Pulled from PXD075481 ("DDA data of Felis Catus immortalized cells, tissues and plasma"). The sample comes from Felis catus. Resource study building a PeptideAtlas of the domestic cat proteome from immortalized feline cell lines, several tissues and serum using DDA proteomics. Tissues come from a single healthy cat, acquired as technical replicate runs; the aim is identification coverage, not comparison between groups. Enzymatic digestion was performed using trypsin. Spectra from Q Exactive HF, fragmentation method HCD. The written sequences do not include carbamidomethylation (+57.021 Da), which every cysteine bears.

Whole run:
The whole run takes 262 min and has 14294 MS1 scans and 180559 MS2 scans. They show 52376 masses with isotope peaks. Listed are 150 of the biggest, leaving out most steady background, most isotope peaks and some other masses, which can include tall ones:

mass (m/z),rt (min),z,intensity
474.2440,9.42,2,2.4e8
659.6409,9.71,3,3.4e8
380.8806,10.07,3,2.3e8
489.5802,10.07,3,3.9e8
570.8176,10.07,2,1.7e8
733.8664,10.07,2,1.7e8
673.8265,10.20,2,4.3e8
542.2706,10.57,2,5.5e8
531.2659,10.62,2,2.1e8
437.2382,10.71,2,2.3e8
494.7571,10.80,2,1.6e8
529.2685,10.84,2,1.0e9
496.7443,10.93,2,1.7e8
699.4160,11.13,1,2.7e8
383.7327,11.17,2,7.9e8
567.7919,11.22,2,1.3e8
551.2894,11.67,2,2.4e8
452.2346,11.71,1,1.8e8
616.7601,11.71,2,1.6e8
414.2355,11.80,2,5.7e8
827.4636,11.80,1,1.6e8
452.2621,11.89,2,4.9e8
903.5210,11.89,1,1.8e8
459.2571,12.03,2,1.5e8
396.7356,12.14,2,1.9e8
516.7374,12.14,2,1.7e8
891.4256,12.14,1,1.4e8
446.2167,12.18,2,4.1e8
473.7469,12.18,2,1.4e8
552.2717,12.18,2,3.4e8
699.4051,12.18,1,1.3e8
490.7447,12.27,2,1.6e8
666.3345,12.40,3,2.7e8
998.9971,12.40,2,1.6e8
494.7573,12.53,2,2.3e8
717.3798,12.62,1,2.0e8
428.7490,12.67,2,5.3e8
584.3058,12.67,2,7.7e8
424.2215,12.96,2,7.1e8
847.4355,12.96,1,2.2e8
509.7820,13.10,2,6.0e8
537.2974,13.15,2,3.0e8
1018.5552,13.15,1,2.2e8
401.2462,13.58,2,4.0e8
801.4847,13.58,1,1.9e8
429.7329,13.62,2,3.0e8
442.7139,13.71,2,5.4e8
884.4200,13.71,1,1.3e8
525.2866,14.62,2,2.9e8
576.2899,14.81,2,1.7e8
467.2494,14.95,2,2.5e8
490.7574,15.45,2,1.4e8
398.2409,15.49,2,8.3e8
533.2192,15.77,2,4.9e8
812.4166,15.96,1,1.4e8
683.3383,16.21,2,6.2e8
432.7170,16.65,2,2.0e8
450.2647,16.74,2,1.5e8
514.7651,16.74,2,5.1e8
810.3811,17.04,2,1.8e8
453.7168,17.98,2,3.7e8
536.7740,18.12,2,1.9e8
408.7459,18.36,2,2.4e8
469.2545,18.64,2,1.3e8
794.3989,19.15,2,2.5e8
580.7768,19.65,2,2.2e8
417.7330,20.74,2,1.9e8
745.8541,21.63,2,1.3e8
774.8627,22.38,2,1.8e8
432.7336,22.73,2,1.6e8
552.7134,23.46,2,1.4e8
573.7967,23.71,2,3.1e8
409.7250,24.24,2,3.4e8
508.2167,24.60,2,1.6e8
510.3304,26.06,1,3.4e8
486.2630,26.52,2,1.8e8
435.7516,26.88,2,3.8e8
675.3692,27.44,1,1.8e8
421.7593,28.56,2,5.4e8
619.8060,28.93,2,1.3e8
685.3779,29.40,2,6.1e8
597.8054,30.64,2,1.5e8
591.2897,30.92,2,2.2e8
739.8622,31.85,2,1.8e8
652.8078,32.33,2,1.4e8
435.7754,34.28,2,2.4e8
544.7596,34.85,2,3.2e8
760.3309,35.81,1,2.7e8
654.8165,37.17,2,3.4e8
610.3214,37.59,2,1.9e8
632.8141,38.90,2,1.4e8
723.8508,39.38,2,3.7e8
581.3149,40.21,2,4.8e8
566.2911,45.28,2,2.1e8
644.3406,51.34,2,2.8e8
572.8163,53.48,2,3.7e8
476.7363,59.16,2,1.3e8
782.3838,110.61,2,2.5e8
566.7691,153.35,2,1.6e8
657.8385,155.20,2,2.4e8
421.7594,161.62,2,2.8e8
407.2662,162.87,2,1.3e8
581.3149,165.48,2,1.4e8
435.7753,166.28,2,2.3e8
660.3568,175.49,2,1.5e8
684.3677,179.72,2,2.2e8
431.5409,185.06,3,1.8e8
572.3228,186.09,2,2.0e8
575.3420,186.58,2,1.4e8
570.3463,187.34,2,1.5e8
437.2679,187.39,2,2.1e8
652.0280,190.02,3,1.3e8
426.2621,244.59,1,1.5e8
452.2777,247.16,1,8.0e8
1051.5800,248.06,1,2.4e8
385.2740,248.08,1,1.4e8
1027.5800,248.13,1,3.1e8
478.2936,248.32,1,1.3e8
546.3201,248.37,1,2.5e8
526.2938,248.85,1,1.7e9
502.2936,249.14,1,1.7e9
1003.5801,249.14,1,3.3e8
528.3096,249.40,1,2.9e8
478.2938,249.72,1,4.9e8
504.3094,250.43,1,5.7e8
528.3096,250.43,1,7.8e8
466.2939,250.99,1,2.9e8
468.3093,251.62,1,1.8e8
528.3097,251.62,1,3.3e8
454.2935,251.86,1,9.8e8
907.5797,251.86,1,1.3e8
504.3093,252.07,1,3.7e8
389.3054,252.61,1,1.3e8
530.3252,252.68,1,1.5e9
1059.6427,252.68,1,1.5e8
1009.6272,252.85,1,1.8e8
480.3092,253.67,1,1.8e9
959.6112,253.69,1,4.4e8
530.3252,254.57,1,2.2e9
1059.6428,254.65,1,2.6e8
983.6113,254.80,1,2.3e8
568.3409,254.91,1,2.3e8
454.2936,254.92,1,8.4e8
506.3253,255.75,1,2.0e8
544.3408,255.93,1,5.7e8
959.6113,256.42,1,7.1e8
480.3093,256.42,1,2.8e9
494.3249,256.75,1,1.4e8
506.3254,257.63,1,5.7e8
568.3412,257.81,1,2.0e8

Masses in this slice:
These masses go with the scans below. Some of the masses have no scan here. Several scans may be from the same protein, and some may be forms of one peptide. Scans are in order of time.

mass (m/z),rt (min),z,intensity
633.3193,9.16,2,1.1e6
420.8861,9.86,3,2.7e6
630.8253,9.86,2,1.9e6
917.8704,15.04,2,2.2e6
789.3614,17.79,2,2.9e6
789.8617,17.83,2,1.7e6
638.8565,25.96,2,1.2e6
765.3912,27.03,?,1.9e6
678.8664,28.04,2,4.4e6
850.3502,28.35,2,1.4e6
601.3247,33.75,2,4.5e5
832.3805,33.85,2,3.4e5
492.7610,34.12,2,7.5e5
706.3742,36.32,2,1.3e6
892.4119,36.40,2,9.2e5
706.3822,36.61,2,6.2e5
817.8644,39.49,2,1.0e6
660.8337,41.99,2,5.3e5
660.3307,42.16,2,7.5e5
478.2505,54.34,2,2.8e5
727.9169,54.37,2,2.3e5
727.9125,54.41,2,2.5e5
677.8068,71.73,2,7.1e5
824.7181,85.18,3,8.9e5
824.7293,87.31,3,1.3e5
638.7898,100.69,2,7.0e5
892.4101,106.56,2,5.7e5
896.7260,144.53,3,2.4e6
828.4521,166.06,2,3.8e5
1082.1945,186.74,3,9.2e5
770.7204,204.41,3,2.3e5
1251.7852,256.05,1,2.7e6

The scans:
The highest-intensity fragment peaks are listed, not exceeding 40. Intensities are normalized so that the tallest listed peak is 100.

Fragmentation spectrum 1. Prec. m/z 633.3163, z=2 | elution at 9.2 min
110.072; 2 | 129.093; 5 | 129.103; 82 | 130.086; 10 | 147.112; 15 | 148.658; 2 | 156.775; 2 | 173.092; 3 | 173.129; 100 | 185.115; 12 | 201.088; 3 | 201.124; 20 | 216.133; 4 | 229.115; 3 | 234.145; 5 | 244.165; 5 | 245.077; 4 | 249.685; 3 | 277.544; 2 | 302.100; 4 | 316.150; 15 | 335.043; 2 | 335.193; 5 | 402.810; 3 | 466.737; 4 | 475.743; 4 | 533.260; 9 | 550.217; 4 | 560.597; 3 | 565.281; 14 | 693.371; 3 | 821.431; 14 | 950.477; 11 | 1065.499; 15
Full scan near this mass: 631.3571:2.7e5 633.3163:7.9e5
Best match: SLDEGAKTETSK, probability 99%
Peak annotations:
129.10: y1-H2O
130.09: y1-NH3
147.11: y1
173.13: a2
201.12: b2
216.13: y2-H2O
234.15: y2
245.08: int. DE
302.10: int. DEG
316.15: b3
335.19: y3
466.74: y9-H2O++
475.74: y9++
533.26: y10++
565.28: y5
693.37: y6
821.43: y8
950.48: y9
1065.50: y10

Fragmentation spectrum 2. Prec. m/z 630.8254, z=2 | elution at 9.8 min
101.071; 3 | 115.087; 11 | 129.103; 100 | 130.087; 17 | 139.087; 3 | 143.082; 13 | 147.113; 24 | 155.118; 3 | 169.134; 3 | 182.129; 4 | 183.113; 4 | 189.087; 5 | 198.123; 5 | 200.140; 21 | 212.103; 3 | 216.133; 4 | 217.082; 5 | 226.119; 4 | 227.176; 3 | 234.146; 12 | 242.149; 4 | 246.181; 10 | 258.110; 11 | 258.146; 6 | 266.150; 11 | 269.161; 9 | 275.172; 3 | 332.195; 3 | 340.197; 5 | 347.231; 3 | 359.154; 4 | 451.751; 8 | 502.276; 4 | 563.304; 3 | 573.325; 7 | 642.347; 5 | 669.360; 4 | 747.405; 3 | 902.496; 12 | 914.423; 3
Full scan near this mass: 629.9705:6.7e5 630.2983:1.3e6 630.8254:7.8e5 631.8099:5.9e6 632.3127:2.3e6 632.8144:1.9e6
Best match: AADTPNKSEISK, probability 99%
Peak annotations:
115.09: a2
129.10: y1-H2O
130.09: y1-NH3
143.08: b2
147.11: y1
216.13: y2-H2O
234.15: y2
258.11: b3
340.20: int. PNK
347.23: y3
359.15: b4
451.75: y8++
502.28: y9++
563.30: y5
669.36: int. PNKSEI
902.50: y8
914.42: b9

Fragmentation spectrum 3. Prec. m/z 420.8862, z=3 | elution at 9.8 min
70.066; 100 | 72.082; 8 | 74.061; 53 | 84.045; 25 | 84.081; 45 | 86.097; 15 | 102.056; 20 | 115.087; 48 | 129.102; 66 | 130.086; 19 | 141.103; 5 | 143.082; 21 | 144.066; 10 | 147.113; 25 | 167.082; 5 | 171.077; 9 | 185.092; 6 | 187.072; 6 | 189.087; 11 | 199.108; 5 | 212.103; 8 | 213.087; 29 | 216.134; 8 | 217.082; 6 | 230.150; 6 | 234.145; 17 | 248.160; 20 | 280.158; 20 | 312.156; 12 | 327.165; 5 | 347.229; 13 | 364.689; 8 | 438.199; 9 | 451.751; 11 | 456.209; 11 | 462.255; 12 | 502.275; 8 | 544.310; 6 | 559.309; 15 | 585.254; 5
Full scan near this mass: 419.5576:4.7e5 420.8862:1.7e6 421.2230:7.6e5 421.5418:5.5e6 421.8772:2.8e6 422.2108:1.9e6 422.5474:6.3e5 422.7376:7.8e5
The same neutral mass as scan 2, in a different charge state and at about the same time. The peaks in common include scan 2's b2, y1, y2, y3, y8++ and y9++.
Best match: AADTPNKSEISK, probability 99%
Peak annotations:
70.07: P immonium
74.06: y1++
84.05: E-H2O immonium
84.08: K-NH3 immonium
86.10: L/I immonium
102.06: E immonium
115.09: a2
129.10: y1-H2O
130.09: y1-NH3
143.08: b2
147.11: y1
187.07: int. AD
189.09: int. DT-CO
199.11: int. TP
212.10: int. PN
216.13: y2-H2O
217.08: int. DT
234.15: y2
347.23: y3
438.20: b5-H2O
451.75: y8++
456.21: b5
502.28: y9++

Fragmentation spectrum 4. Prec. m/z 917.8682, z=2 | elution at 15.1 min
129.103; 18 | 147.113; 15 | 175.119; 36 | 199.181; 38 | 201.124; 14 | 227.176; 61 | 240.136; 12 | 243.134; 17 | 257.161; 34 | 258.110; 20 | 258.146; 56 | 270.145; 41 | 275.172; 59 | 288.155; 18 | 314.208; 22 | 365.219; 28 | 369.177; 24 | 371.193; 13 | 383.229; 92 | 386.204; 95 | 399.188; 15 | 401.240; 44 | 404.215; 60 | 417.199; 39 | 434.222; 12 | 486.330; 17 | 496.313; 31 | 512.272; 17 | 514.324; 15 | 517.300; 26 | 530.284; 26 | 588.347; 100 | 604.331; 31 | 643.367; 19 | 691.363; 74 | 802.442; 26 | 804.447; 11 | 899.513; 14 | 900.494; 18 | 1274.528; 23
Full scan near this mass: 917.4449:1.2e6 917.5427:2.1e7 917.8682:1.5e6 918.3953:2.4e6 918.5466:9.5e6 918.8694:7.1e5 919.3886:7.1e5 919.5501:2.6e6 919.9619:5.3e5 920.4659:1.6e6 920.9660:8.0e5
Best match: SGQCQPQDQCPDVCR, probability 60%; other, probability 40%
Peak annotations:
175.12: y1
417.20: y3-NH3
434.22: y3
1274.53: y10

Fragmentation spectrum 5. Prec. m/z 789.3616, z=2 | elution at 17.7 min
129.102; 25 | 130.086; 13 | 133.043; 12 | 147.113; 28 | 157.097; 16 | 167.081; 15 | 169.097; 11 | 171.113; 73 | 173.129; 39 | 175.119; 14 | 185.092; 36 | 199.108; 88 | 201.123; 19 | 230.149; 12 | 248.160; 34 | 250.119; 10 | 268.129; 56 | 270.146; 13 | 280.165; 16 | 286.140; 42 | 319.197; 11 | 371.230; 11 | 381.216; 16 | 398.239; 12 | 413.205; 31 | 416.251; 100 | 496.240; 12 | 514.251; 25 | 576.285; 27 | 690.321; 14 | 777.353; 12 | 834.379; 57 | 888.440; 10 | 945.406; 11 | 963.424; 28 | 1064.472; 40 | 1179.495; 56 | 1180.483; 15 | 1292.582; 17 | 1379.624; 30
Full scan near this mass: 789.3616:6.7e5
Best match: TPSLDTEGSNCPATK, probability 99%
Peak annotations:
129.10: y1-H2O
130.09: y1-NH3
133.04: C(cam) immonium
147.11: y1
157.10: int. PS-CO
167.08: int. PS-H2O
169.10: int. PA
171.11: a2
173.13: int. SL-CO
185.09: int. PS
199.11: b2
201.12: int. SL
230.15: y2-H2O
248.16: y2
268.13: b3-H2O
270.15: int. PAT
286.14: b3
319.20: y3
381.22: b4-H2O
398.24: y4-H2O
413.21: int. PSLD
416.25: y4
496.24: b5-H2O
514.25: b5
576.29: y5
690.32: y6
777.35: y7
834.38: y8
945.41: y9-H2O
963.42: y9
1064.47: y10
1179.50: y11
1292.58: y12
1379.62: y13

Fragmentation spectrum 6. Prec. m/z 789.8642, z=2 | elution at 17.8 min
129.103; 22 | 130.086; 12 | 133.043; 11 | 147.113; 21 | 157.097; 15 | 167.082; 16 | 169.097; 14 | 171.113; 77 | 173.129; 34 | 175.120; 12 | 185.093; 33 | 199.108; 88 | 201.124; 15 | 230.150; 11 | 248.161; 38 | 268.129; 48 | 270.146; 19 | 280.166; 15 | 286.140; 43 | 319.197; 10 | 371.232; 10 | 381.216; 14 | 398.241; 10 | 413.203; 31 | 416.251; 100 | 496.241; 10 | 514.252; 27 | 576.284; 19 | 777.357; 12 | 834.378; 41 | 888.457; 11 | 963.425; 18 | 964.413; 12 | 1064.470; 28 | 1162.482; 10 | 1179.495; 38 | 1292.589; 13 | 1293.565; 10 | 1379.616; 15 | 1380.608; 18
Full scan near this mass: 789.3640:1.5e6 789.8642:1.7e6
Best match: TPSLDTEGSNCPATK selected as M+1, probability 99%
Peak annotations:
129.10: y1-H2O
130.09: y1-NH3
133.04: C(cam) immonium
147.11: y1
157.10: int. PS-CO
167.08: int. PS-H2O
169.10: int. PA
171.11: a2
173.13: int. SL-CO
185.09: int. PS
199.11: b2
201.12: int. SL
230.15: y2-H2O
248.16: y2
268.13: b3-H2O
270.15: int. PAT
286.14: b3
319.20: y3
381.22: b4-H2O
398.24: y4-H2O
413.20: int. PSLD
416.25: y4
496.24: b5-H2O
514.25: b5
576.28: y5
777.36: y7
834.38: y8
963.43: y9
1064.47: y10
1162.48: b11
1179.50: y11
1292.59: y12
1379.62: y13
1380.61: y13 isotope

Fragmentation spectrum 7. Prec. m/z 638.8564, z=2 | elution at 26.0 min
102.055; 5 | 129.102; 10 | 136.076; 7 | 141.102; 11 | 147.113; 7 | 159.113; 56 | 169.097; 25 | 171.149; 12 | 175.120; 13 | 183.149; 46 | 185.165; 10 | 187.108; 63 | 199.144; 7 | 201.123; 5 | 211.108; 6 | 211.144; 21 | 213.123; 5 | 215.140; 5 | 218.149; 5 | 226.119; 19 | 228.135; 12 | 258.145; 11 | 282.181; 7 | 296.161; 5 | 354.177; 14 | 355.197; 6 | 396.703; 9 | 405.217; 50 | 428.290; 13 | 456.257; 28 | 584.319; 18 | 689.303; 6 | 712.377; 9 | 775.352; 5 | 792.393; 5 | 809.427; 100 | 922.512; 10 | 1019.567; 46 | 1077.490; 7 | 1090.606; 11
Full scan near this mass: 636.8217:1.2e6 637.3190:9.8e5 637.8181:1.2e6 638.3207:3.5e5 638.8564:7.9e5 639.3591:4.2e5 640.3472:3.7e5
Best match: SVAPLPQQPSPR, probability 99%
Peak annotations:
159.11: a2
169.10: b2-H2O
175.12: y1
183.15: int. PL-CO
187.11: b2
211.14: int. PL
226.12: int. PQ
258.15: b3
282.18: int. APL
354.18: int. PQQ
355.20: b4
396.70: y7-NH3++
405.22: y7++
456.26: y4
584.32: y5
712.38: y6
792.39: y7-NH3
809.43: y7
922.51: y8
1019.57: y9
1090.61: y10

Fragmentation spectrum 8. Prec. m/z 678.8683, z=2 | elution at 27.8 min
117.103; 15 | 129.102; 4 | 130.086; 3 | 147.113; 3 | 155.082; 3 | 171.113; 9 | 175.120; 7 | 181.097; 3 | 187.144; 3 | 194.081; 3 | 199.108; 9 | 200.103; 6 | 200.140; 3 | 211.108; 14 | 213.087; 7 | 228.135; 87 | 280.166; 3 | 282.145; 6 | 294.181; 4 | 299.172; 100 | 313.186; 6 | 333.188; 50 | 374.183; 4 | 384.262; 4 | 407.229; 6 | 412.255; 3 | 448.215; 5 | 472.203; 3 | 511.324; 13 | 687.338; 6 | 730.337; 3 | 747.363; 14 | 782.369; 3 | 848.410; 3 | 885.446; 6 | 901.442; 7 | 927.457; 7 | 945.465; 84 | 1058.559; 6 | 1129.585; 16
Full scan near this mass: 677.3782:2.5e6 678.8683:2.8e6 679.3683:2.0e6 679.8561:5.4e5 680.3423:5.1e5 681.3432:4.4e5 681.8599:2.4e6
Best match: VQALPTPTTN(+0.98)GTR, probability 99%
Peak annotations:
171.11: int. PT-CO
175.12: y1
181.10: int. PT-H2O
199.11: int. PT
200.10: int. QA
200.14: a2
211.11: b2-NH3
228.14: b2
282.15: b3-NH3
299.17: b3
313.19: int. QAL
333.19: y3
374.18: y7++
384.26: a4
412.26: b4
448.22: y4
472.20: int. PTTN(+0.98)G
730.34: y7-NH3
747.36: y7
848.41: y8
927.46: y9-H2O
945.47: y9
1129.59: y11

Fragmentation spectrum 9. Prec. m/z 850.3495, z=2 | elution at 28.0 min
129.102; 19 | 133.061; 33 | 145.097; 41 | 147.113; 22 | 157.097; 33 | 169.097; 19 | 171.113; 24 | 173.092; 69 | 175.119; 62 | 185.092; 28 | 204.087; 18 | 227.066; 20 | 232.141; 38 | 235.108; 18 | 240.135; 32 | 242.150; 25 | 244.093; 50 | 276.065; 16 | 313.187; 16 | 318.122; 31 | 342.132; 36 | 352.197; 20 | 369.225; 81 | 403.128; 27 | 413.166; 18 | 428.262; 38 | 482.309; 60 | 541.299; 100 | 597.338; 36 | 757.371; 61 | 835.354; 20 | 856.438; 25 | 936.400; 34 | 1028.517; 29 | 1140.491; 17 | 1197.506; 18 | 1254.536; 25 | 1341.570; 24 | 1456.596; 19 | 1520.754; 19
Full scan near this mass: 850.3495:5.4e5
Best match: DQDSGGGFTCSCPVGR, probability 99%
Peak annotations:
175.12: y1
227.07: b2-NH3
232.14: y2
244.09: b2
428.26: y4
835.35: y7
936.40: y8
1140.49: y10
1197.51: y11
1254.54: y12
1341.57: y13
1456.60: y14

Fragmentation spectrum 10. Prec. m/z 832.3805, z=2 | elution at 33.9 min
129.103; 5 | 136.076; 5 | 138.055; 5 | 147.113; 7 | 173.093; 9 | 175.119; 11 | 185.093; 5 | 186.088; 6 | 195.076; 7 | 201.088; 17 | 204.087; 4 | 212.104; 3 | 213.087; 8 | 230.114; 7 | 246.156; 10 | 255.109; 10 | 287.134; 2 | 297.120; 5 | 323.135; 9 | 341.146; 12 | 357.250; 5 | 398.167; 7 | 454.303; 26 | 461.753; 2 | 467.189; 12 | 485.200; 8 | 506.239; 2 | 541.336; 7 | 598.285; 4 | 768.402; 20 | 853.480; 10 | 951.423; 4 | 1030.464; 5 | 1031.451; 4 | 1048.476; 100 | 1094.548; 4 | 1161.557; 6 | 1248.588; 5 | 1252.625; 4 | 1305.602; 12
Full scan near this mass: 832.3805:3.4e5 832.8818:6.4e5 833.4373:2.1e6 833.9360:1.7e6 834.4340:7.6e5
Best match: ETQGSIPSTQEMEAR, probability 99%
Peak annotations:
173.09: int. EA-CO
175.12: y1
185.09: int. PS
186.09: int. QG
201.09: int. EA
212.10: int. TQ-H2O
213.09: b2-H2O
230.11: int. TQ
246.16: y2
287.13: int. TQG
341.15: b3-H2O
398.17: b4-H2O
485.20: b5-H2O
506.24: y4
598.29: b6-H2O
951.42: y8
1030.46: y9-H2O
1031.45: y9-NH3
1048.48: y9
1161.56: y10
1248.59: y11
1305.60: y12

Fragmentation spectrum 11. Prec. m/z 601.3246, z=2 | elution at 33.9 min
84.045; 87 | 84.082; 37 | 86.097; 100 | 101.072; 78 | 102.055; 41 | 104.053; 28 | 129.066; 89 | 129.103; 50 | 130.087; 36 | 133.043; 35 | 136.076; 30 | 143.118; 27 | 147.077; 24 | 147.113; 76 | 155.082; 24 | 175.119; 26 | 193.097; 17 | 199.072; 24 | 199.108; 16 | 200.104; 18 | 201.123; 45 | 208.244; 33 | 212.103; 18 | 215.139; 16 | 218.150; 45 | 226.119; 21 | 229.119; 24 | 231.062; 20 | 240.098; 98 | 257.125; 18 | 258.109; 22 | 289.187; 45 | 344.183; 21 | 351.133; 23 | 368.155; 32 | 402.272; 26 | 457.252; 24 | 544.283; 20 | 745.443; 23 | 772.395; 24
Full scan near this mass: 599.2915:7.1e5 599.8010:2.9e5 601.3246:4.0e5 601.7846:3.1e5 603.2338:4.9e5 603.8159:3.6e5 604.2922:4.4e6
Best match: EQQATELLAAK, probability 99%
Peak annotations:
84.05: E-H2O immonium
84.08: K-NH3 immonium
86.10: L/I immonium
101.07: Q immonium
102.06: a1
129.10: y1-H2O
130.09: y1-NH3
147.11: y1
200.10: int. QA
201.12: y2-NH3
218.15: y2
240.10: b2-H2O
257.13: int. QQ
258.11: b2
289.19: y3
344.18: int. TEL
368.16: b3-H2O
402.27: y4
745.44: y7

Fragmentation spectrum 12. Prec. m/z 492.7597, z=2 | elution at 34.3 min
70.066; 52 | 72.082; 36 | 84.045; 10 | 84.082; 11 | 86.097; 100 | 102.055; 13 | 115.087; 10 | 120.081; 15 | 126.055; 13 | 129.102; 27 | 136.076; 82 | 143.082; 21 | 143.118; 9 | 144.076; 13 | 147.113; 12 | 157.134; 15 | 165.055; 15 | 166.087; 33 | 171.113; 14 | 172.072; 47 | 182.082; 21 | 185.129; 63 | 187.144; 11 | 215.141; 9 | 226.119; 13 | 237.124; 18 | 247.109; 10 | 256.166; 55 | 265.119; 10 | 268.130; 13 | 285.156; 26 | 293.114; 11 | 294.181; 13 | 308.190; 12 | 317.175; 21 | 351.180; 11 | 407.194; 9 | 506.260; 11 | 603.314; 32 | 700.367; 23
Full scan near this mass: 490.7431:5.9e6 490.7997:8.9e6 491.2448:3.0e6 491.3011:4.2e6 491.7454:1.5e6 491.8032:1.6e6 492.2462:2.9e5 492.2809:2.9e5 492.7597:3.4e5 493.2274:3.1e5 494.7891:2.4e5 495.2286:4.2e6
Best match: NGLPPPDFK, probability 99%
Peak annotations:
70.07: P immonium
84.08: K-NH3 immonium
86.10: L/I immonium
120.08: F immonium
129.10: y1-H2O
144.08: a2
147.11: y1
172.07: b2
268.13: b3-NH3
285.16: b3
294.18: y2
407.19: int. PPPD
506.26: y4
603.31: y5
700.37: y6

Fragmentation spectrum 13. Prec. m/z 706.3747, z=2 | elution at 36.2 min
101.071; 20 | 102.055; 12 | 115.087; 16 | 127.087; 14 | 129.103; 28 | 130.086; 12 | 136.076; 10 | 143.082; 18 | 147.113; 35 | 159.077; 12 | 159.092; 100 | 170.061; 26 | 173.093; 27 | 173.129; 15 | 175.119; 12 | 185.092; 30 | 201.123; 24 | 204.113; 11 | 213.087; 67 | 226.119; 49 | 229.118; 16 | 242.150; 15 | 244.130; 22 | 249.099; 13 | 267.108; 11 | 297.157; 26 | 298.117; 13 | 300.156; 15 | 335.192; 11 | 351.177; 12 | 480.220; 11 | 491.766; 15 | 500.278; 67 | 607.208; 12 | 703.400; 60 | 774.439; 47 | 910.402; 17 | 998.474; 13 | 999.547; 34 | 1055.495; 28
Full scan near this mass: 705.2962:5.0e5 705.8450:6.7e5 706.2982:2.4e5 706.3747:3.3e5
Best match: LSPDPQAPSLASTK, probability 90%
Peak annotations:
101.07: Q immonium
129.10: y1-H2O
130.09: y1-NH3
147.11: y1
173.13: a2
201.12: b2
297.16: int. PQA
335.19: y3
491.77: y10-NH3++
500.28: y10++
703.40: y7
774.44: y8
999.55: y10

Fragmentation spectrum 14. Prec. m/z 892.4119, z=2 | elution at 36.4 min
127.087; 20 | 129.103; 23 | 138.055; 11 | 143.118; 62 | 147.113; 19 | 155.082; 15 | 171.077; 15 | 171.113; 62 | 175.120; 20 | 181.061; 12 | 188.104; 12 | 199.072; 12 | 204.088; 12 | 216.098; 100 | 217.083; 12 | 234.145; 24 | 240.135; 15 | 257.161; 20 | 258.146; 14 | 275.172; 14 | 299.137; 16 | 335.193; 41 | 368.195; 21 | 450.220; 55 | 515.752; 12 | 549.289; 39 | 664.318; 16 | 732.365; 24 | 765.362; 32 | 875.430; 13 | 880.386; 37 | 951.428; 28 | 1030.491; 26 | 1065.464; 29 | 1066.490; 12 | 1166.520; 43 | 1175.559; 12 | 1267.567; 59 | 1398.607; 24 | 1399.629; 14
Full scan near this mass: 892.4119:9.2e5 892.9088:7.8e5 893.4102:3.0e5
Best match: GLSQMTTNADTDVDTSK, probability 99%
Peak annotations:
129.10: y1-H2O
143.12: a2
147.11: y1
171.11: b2
188.10: int. SQ-CO
199.07: int. DT-H2O
216.10: int. SQ
217.08: int. DT
234.15: y2
240.14: b3-H2O
258.15: b3
335.19: y3
368.20: b4-H2O
450.22: y4
549.29: y5
664.32: y6
765.36: y7
880.39: y8
951.43: y9
1065.46: y10
1166.52: y11
1267.57: y12
1398.61: y13

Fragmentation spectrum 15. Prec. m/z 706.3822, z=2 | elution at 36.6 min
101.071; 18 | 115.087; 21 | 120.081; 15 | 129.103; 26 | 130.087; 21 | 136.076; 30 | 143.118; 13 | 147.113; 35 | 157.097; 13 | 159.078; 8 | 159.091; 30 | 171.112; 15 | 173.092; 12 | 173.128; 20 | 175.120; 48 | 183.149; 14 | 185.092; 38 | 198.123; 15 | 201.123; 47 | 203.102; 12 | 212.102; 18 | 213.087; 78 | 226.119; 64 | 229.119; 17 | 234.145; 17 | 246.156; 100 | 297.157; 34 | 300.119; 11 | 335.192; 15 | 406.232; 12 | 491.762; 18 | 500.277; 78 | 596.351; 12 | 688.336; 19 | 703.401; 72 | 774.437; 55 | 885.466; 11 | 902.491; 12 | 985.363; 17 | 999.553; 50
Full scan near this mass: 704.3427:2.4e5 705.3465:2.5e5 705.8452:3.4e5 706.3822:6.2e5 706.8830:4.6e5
The same precursor as scan 13 and at about the same time. The peaks in common include scan 13's b2, y1, y3, y7, y8, y10 and y10++.
Best match: LSPDPQAPSLASTK, probability 99%
Peak annotations:
101.07: Q immonium
129.10: y1-H2O
130.09: y1-NH3
147.11: y1
173.13: a2
201.12: b2
297.16: int. PQA
300.12: int. SPD
335.19: y3
406.23: y4
491.76: y10-NH3++
500.28: y10++
703.40: y7
774.44: y8
885.47: y9-NH3
902.49: y9
999.55: y10

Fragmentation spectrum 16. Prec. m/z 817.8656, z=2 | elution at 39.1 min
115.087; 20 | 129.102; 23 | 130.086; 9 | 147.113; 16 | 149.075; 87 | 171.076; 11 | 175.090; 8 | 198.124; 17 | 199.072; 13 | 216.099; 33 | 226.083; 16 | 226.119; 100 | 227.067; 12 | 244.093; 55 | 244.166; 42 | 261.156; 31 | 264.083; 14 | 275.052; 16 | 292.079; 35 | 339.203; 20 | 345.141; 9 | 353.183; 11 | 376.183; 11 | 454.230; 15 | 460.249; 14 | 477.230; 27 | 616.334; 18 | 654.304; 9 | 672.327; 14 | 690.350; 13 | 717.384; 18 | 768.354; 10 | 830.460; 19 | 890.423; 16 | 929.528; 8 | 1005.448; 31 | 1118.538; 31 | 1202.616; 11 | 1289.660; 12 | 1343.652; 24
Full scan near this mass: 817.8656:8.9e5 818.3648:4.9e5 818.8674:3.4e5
Best match: MCPQIDAENVTDNK, probability 99%
Peak annotations:
129.10: y1-H2O
130.09: y1-NH3
147.11: y1
261.16: y2
264.08: a2
292.08: b2
339.20: int. PQI
376.18: y3
454.23: int. PQID
477.23: y4
672.33: y12++
690.35: y6
890.42: y8
1005.45: y9
1118.54: y10
1343.65: y12
Probably mixed in: NETSGSEVLTGVSEPK (2+, m/z 817.40): b2 244.09, y2 244.17, b3 345.14, y6 616.33, y7 717.38, y8 830.46, y9 929.53, y13 1289.66

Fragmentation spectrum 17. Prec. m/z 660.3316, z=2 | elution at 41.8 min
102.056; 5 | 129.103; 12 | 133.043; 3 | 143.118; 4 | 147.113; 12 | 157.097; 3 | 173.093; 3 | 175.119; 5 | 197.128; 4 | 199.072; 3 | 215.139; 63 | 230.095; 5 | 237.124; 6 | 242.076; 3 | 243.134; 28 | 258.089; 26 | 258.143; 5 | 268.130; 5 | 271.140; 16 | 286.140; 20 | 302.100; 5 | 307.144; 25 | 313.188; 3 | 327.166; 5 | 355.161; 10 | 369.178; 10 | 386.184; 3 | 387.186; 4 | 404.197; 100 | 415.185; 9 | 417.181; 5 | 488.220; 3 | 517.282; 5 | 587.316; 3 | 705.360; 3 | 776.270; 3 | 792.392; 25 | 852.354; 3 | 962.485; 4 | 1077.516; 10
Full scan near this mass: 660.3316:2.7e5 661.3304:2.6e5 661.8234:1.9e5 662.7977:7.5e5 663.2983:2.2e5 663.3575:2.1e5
Best match: IEDGISSTLPCK, probability 99%
Peak annotations:
102.06: E immonium
129.10: y1-H2O
133.04: C(cam) immonium
147.11: y1
215.14: a2
230.10: int. PC-CO
243.13: b2
258.09: int. PC
258.14: int. GIS
286.14: int. DGI
302.10: int. EDG
307.14: y2
386.18: y3-H2O
387.19: a4
404.20: y3
415.19: b4
517.28: y4
705.36: y6
792.39: y7
1077.52: y10

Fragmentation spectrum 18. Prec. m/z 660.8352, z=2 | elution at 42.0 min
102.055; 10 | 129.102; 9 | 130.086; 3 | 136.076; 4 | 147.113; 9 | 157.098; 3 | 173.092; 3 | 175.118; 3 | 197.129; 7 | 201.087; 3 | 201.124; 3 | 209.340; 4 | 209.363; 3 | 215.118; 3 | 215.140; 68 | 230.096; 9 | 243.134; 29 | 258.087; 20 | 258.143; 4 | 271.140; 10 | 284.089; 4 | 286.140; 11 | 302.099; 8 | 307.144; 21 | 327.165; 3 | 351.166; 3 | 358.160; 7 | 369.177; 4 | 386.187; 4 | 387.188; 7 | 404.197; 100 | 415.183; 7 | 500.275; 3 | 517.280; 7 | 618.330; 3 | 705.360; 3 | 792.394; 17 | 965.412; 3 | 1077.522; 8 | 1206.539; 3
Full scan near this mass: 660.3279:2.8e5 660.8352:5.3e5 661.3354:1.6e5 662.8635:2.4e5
Best match: IEDGISSTLPCK selected as M+1, probability 99%
Peak annotations:
102.06: E immonium
129.10: y1-H2O
130.09: y1-NH3
147.11: y1
201.12: int. IS
215.14: a2
243.13: b2
284.09: int. EDG-H2O
286.14: int. DGI
302.10: int. EDG
307.14: y2
358.16: b3
386.19: y3-H2O
387.19: a4
404.20: y3
415.18: b4
517.28: y4
618.33: y5
705.36: y6
792.39: y7
1077.52: y10

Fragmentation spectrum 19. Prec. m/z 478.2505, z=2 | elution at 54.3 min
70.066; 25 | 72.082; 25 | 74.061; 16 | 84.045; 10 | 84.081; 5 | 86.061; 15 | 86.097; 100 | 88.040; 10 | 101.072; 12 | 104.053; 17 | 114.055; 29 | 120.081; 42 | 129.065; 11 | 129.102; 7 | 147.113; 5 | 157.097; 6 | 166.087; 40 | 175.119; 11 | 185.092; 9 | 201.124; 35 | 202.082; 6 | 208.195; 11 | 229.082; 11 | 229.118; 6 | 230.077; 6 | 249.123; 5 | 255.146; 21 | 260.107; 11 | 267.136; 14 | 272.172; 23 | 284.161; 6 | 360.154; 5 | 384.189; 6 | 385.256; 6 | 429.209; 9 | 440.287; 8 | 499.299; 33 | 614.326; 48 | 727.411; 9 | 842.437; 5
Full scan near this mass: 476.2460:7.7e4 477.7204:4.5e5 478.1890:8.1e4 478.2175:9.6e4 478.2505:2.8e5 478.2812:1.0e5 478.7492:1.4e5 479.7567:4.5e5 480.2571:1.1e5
Best match: (+42.01)-ADIDNLPR, probability 99%
Peak annotations:
70.07: P immonium
86.06: a1
86.10: L/I immonium
88.04: D immonium
114.06: b1
175.12: y1
201.12: int. DI-CO
202.08: int. DN-CO
229.08: b2
229.12: int. DI
230.08: int. DN
255.15: y2-NH3
272.17: y2
385.26: y3
499.30: y4
614.33: y5
727.41: y6
842.44: y7

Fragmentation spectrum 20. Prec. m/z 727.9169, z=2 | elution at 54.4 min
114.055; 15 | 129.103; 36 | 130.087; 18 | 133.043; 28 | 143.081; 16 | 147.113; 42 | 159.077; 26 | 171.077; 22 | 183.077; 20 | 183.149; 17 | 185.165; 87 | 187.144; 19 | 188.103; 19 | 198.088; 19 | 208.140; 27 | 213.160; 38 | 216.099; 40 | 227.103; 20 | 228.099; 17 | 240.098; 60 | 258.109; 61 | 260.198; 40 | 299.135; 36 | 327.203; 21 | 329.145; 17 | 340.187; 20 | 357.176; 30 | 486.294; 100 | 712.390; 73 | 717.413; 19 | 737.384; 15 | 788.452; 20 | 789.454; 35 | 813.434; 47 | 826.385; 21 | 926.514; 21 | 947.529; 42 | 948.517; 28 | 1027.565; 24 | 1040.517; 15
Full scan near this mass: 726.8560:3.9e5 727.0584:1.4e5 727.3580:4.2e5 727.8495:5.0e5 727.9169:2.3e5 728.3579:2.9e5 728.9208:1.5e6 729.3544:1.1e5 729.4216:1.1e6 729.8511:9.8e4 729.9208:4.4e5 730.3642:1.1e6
Best match: LVNTTITPEPELK, probability 99%
Peak annotations:
129.10: y1-H2O
130.09: y1-NH3
147.11: y1
185.17: a2
188.10: int. NT-CO
198.09: int. NT-H2O
213.16: b2
216.10: int. NT
227.10: int. PE
260.20: y2
327.20: b3
340.19: int. PEL
486.29: y4
712.39: y6
813.43: y7
926.51: y8
1027.57: y9

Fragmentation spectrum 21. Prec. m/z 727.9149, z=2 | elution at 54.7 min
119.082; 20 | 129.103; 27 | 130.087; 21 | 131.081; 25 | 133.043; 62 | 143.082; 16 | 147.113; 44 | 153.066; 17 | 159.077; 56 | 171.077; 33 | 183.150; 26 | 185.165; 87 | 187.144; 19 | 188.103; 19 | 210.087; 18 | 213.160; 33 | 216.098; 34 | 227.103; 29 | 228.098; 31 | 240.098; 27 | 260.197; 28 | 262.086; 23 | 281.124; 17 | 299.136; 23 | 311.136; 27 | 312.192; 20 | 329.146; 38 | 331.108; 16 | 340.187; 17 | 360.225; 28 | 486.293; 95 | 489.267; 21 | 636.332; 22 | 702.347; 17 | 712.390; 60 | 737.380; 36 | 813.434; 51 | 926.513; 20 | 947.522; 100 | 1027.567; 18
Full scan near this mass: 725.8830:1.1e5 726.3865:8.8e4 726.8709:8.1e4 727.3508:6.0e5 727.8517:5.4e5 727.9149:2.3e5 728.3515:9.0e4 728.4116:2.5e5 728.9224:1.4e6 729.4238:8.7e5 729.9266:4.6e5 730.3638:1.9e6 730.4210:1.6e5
The same precursor as scan 20 and at about the same time. Recurring here: that scan's b2, y1, y2, y4, y6, y7, y8 and y9.
Best match: LVNTTITPEPELK, probability 99%
Peak annotations:
129.10: y1-H2O
130.09: y1-NH3
147.11: y1
185.17: a2
213.16: b2
260.20: y2
312.19: int. ITP
340.19: int. PEL
486.29: y4
712.39: y6
813.43: y7
926.51: y8
1027.57: y9
Probably mixed in: ASSTCPLTFENVK (2+, m/z 727.35): b2 159.08, y3 360.23, y4 489.27, y5 636.33, y6 737.38, y8 947.52

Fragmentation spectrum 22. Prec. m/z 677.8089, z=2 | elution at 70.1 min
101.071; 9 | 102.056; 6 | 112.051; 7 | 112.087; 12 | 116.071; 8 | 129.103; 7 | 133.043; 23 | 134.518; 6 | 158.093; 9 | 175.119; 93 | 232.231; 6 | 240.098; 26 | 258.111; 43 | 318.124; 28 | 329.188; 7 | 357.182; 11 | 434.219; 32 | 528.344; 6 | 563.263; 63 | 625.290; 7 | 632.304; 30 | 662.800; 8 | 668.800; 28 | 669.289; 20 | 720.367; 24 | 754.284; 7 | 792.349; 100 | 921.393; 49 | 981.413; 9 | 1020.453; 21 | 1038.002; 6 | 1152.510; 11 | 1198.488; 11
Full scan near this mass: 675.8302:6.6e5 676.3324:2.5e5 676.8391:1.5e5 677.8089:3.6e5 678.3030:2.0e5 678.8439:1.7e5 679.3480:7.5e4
Best match: no reliable match

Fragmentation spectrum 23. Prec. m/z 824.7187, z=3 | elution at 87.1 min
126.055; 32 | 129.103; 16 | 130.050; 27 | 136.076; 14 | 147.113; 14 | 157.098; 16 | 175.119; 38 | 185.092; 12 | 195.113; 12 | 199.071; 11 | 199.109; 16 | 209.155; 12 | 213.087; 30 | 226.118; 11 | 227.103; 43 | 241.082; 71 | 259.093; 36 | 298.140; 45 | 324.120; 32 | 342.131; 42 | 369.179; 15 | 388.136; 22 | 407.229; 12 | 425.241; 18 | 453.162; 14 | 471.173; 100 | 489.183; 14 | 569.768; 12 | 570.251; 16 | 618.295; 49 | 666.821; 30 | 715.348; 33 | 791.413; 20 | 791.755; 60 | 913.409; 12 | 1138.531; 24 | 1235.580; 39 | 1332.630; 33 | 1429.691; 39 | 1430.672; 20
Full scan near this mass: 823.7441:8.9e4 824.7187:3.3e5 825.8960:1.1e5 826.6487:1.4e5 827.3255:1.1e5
Best match: (+42.01)-SEETVPEAASPPPPQGQQYFDR, probability 90%
Peak annotations:
130.05: b1
136.08: Y immonium
157.10: int. SP-CO
175.12: y1
185.09: int. SP
195.11: int. PP
199.11: int. PE-CO
226.12: int. PQ
227.10: int. PE
241.08: b2-H2O
259.09: b2
298.14: int. PEA
369.18: int. PEAA
388.14: b3
471.17: b4-H2O
489.18: b4
569.77: y9++
618.30: y10++
666.82: y11++
715.35: y12++
1138.53: y9
1235.58: y10
1332.63: y11
1429.69: y12

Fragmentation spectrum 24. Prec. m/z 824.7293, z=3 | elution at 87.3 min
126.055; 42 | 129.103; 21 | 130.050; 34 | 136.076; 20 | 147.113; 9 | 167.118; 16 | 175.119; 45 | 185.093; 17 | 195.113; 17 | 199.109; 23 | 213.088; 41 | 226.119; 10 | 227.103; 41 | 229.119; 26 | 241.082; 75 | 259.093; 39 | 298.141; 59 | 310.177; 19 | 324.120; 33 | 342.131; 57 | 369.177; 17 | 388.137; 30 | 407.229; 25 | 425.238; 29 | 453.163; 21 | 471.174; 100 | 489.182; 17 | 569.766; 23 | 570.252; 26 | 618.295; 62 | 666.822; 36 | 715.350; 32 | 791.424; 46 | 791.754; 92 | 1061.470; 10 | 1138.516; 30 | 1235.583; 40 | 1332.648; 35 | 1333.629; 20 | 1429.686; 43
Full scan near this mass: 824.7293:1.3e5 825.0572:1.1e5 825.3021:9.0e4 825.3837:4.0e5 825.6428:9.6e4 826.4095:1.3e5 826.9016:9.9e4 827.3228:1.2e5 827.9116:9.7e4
Same precursor as scan 23 and at about the same time. Shared peaks include scan 23's y9, y9++, y10, y10++, y11, y11++, y12 and y12++.
Best match: (+42.01)-SEETVPEAASPPPPQGQQYFDR, probability 90%
Peak annotations:
130.05: b1
136.08: Y immonium
167.12: int. PP-CO
175.12: y1
185.09: int. SP
195.11: int. PP
199.11: int. PE-CO
226.12: int. PQ
227.10: int. PE
241.08: b2-H2O
259.09: b2
298.14: int. PEA
369.18: int. PEAA
388.14: b3
471.17: b4-H2O
489.18: b4
569.77: y9++
618.30: y10++
666.82: y11++
715.35: y12++
1138.52: y9
1235.58: y10
1332.65: y11
1429.69: y12

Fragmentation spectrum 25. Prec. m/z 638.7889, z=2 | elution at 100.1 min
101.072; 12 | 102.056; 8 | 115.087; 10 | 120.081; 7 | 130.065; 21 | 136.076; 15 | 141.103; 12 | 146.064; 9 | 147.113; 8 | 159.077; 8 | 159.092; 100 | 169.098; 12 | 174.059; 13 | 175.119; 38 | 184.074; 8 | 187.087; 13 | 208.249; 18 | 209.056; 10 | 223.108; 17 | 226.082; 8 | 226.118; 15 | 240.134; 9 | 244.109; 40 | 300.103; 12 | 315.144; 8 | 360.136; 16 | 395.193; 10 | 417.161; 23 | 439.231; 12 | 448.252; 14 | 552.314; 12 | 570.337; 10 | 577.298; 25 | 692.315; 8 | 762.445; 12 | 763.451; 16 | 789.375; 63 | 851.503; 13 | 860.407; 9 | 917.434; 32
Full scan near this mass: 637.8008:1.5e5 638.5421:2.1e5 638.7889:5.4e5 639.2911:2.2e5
Best match: (+42.01)-MWGAPDESSVR, probability 99%
Peak annotations:
102.06: E immonium
141.10: int. AP-CO
146.06: a1
159.09: W immonium
169.10: int. AP
174.06: b1
175.12: y1
226.12: int. GAP
244.11: int. WG
315.14: int. WGA
360.14: b2
395.19: y7++
417.16: b3
448.25: y4
577.30: y5
692.32: y6
789.38: y7
860.41: y8
917.43: y9

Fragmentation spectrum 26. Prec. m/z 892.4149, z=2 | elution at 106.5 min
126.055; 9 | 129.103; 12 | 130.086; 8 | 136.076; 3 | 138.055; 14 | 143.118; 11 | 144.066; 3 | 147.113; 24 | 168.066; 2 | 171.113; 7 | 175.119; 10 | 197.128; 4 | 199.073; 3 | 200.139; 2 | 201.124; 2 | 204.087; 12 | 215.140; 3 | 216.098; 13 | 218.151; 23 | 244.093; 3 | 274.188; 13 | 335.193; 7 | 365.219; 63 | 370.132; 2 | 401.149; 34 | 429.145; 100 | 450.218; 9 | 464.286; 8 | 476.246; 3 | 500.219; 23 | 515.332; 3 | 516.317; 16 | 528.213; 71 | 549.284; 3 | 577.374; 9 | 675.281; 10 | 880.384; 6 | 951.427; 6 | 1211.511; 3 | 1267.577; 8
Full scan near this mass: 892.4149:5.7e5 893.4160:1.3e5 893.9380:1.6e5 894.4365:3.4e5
The same precursor as scan 14, but 70 min later. The peaks in common include scan 14's b2, y1, y3, y4, y5, y8, y9 and y12.
Best match: GLSQMTTNADTDVDTSK, probability 99%
Peak annotations:
129.10: y1-H2O
130.09: y1-NH3
143.12: a2
147.11: y1
171.11: b2
335.19: y3
450.22: y4
500.22: b5-NH3
549.28: y5
880.38: y8
951.43: y9
1267.58: y12

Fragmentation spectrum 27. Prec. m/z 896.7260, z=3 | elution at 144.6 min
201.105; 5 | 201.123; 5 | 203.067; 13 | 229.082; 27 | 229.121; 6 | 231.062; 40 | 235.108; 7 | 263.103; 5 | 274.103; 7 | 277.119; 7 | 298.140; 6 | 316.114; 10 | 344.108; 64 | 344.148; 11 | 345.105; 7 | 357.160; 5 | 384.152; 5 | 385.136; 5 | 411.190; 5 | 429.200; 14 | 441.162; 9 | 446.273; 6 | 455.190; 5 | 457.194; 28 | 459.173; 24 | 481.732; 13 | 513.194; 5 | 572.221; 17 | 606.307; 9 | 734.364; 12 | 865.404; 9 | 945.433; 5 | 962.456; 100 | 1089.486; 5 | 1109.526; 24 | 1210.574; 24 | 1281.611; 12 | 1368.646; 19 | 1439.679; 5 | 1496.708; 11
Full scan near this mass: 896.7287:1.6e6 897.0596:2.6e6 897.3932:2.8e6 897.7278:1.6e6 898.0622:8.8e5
Best match: no confident match

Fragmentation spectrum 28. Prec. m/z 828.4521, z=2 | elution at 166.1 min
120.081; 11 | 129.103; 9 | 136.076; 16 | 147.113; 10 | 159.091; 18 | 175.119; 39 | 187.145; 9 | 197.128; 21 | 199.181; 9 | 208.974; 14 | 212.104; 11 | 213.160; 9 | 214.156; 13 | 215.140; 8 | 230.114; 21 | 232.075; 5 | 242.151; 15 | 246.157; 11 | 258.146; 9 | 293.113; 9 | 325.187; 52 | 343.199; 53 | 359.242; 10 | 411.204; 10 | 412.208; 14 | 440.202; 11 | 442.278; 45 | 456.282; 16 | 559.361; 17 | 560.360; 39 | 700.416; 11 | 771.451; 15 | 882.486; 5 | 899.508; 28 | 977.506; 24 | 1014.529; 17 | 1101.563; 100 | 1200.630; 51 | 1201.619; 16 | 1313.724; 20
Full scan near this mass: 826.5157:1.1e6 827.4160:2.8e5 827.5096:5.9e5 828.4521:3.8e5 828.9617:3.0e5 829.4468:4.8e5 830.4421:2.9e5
Best match: ITQLVSDQANQVLAR, probability 99%
Peak annotations:
175.12: y1
187.15: a2
197.13: b2-H2O
212.10: int. TQ-H2O
213.16: int. LV
214.16: int. QL-CO
215.14: b2
230.11: int. TQ
242.15: int. QL
246.16: y2
325.19: b3-H2O
343.20: b3
359.24: y3
456.28: b4
700.42: y6
771.45: y7
882.49: y8-NH3
899.51: y8
1014.53: y9
1101.56: y10
1200.63: y11
1313.72: y12

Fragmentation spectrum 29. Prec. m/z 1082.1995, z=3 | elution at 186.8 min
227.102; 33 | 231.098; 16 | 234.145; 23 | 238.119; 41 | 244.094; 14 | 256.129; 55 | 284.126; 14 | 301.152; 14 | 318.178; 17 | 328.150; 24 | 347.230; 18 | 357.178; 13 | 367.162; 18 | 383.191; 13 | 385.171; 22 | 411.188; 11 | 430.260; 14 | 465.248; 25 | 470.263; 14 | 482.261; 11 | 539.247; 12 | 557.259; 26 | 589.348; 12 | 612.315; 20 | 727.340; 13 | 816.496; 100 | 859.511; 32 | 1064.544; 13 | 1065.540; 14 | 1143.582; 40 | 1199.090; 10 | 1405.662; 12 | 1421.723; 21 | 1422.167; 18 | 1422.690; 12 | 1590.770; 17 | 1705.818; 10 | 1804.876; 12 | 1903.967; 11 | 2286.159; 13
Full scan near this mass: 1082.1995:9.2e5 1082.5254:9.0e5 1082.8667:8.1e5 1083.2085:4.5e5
Best match: ATTEPETTQPEGVVVN(+0.98)GKEEEQTAEEILSK, probability 90%
Peak annotations:
234.15: y2
256.13: b3-H2O
284.13: int. PEG
301.15: int. N(+0.98)GK
328.15: int. TEP
347.23: y3
383.19: int. PEGV
385.17: b4-H2O
482.26: int. PEGVV
557.26: int. PETTQ
589.35: y5
1143.58: y21++
1199.09: y22-NH3++
1405.66: y12
1421.72: y26++
1422.69: b14-H2O
1590.77: y14
1705.82: y15
1804.88: y16
1903.97: y17
2286.16: y21

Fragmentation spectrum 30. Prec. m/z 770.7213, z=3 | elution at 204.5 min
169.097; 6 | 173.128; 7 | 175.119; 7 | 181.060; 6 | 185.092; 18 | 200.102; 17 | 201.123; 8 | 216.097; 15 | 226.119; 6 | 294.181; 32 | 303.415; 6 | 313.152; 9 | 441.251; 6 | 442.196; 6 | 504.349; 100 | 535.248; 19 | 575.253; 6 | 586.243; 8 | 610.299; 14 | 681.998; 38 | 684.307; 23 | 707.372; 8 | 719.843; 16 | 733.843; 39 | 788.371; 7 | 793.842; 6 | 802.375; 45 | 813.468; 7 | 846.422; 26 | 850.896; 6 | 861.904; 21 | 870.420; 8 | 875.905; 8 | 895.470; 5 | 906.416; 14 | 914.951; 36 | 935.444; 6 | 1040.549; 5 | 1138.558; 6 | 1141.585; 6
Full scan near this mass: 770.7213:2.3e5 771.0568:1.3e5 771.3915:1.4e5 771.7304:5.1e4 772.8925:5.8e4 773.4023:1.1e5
Best match: (+42.01)-AAQEADLESLVTGLYDVQAFK, probability 90%
Peak annotations:
185.09: b2
294.18: y2
313.15: b3
442.20: b4
707.37: y6
870.42: y7
1040.55: y9
1141.59: y10

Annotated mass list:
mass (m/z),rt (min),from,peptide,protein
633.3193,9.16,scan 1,SLDEGAKTETSK,ADD2
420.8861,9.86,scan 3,AADTPNKSEISK,SPAG9
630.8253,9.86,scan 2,AADTPNKSEISK,SPAG9
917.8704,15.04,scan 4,SGQCQPQDQCPDVCR (uncertain),"AGRN, if the peptide is right"
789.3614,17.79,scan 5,TPSLDTEGSNCPATK,AGRN
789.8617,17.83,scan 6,TPSLDTEGSNCPATK selected as M+1,AGRN
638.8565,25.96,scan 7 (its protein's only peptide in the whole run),SVAPLPQQPSPR,RTKN (rests on one peptide)
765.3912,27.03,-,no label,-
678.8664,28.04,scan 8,VQALPTPTTN(+0.98)GTR,KIF21A
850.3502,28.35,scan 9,DQDSGGGFTCSCPVGR,AGRN
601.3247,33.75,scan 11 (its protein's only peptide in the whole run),EQQATELLAAK,KIF3C (rests on one peptide)
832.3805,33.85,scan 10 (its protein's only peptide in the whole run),ETQGSIPSTQEMEAR,ZFYVE19 (rests on one peptide)
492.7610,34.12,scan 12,NGLPPPDFK,KIF21A
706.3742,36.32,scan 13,LSPDPQAPSLASTK,MAST1
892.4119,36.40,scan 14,GLSQMTTNADTDVDTSK,ADD2
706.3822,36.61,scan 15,LSPDPQAPSLASTK,MAST1
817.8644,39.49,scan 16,MCPQIDAENVTDNK,KIF21A
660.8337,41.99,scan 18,IEDGISSTLPCK selected as M+1,LUZP1
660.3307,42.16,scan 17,IEDGISSTLPCK,LUZP1
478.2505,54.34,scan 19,(+42.01)-ADIDNLPR,a variant or close relative of NAP1L1
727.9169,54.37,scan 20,LVNTTITPEPELK,LUZP1
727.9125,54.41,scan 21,LVNTTITPEPELK,LUZP1
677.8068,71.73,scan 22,no label,-
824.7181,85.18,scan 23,(+42.01)-SEETVPEAASPPPPQGQQYFDR,ADD2
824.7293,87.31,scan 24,(+42.01)-SEETVPEAASPPPPQGQQYFDR,ADD2
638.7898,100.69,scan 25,(+42.01)-MWGAPDESSVR,KIF21A
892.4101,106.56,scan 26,GLSQMTTNADTDVDTSK,ADD2
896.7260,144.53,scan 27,no label,-
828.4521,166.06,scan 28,ITQLVSDQANQVLAR,KIF21A
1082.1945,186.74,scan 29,ATTEPETTQPEGVVVN(+0.98)GKEEEQTAEEILSK,ADD2
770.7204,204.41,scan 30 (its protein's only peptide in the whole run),(+42.01)-AAQEADLESLVTGLYDVQAFK,UMPS (rests on one peptide)
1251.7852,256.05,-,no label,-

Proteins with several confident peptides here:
- Scans 1, 14, 23, 24, 26 and 29: 4 peptides of Class II aldolase/adducin N-terminal domain-containing protein (ADD2, A0ABI7XLT3). These scans cover residues 2-23 and 623-681 of its 726 residues.
- Scans 5, 6 and 9: 2 peptides of Agrin (AGRN, A0ABI7YBZ4). These scans cover residues 1012-1026 and 1241-1256 of its 1919 residues. Scan 4 may belong here too.
- Scans 8, 12, 16, 25 and 28: 5 peptides of Kinesin motor domain-containing protein (KIF21A, A0ABI7Y9R2). These scans cover residues 1-11, 135-143, 239-252, 453-467 and 889-901 of its 1674 residues.
- Scans 17, 18, 20 and 21: 2 peptides of Leucine zipper protein 1 (LUZP1, A0ABI7ZYW3). These scans cover residues 243-254 and 675-687 of its 1081 residues.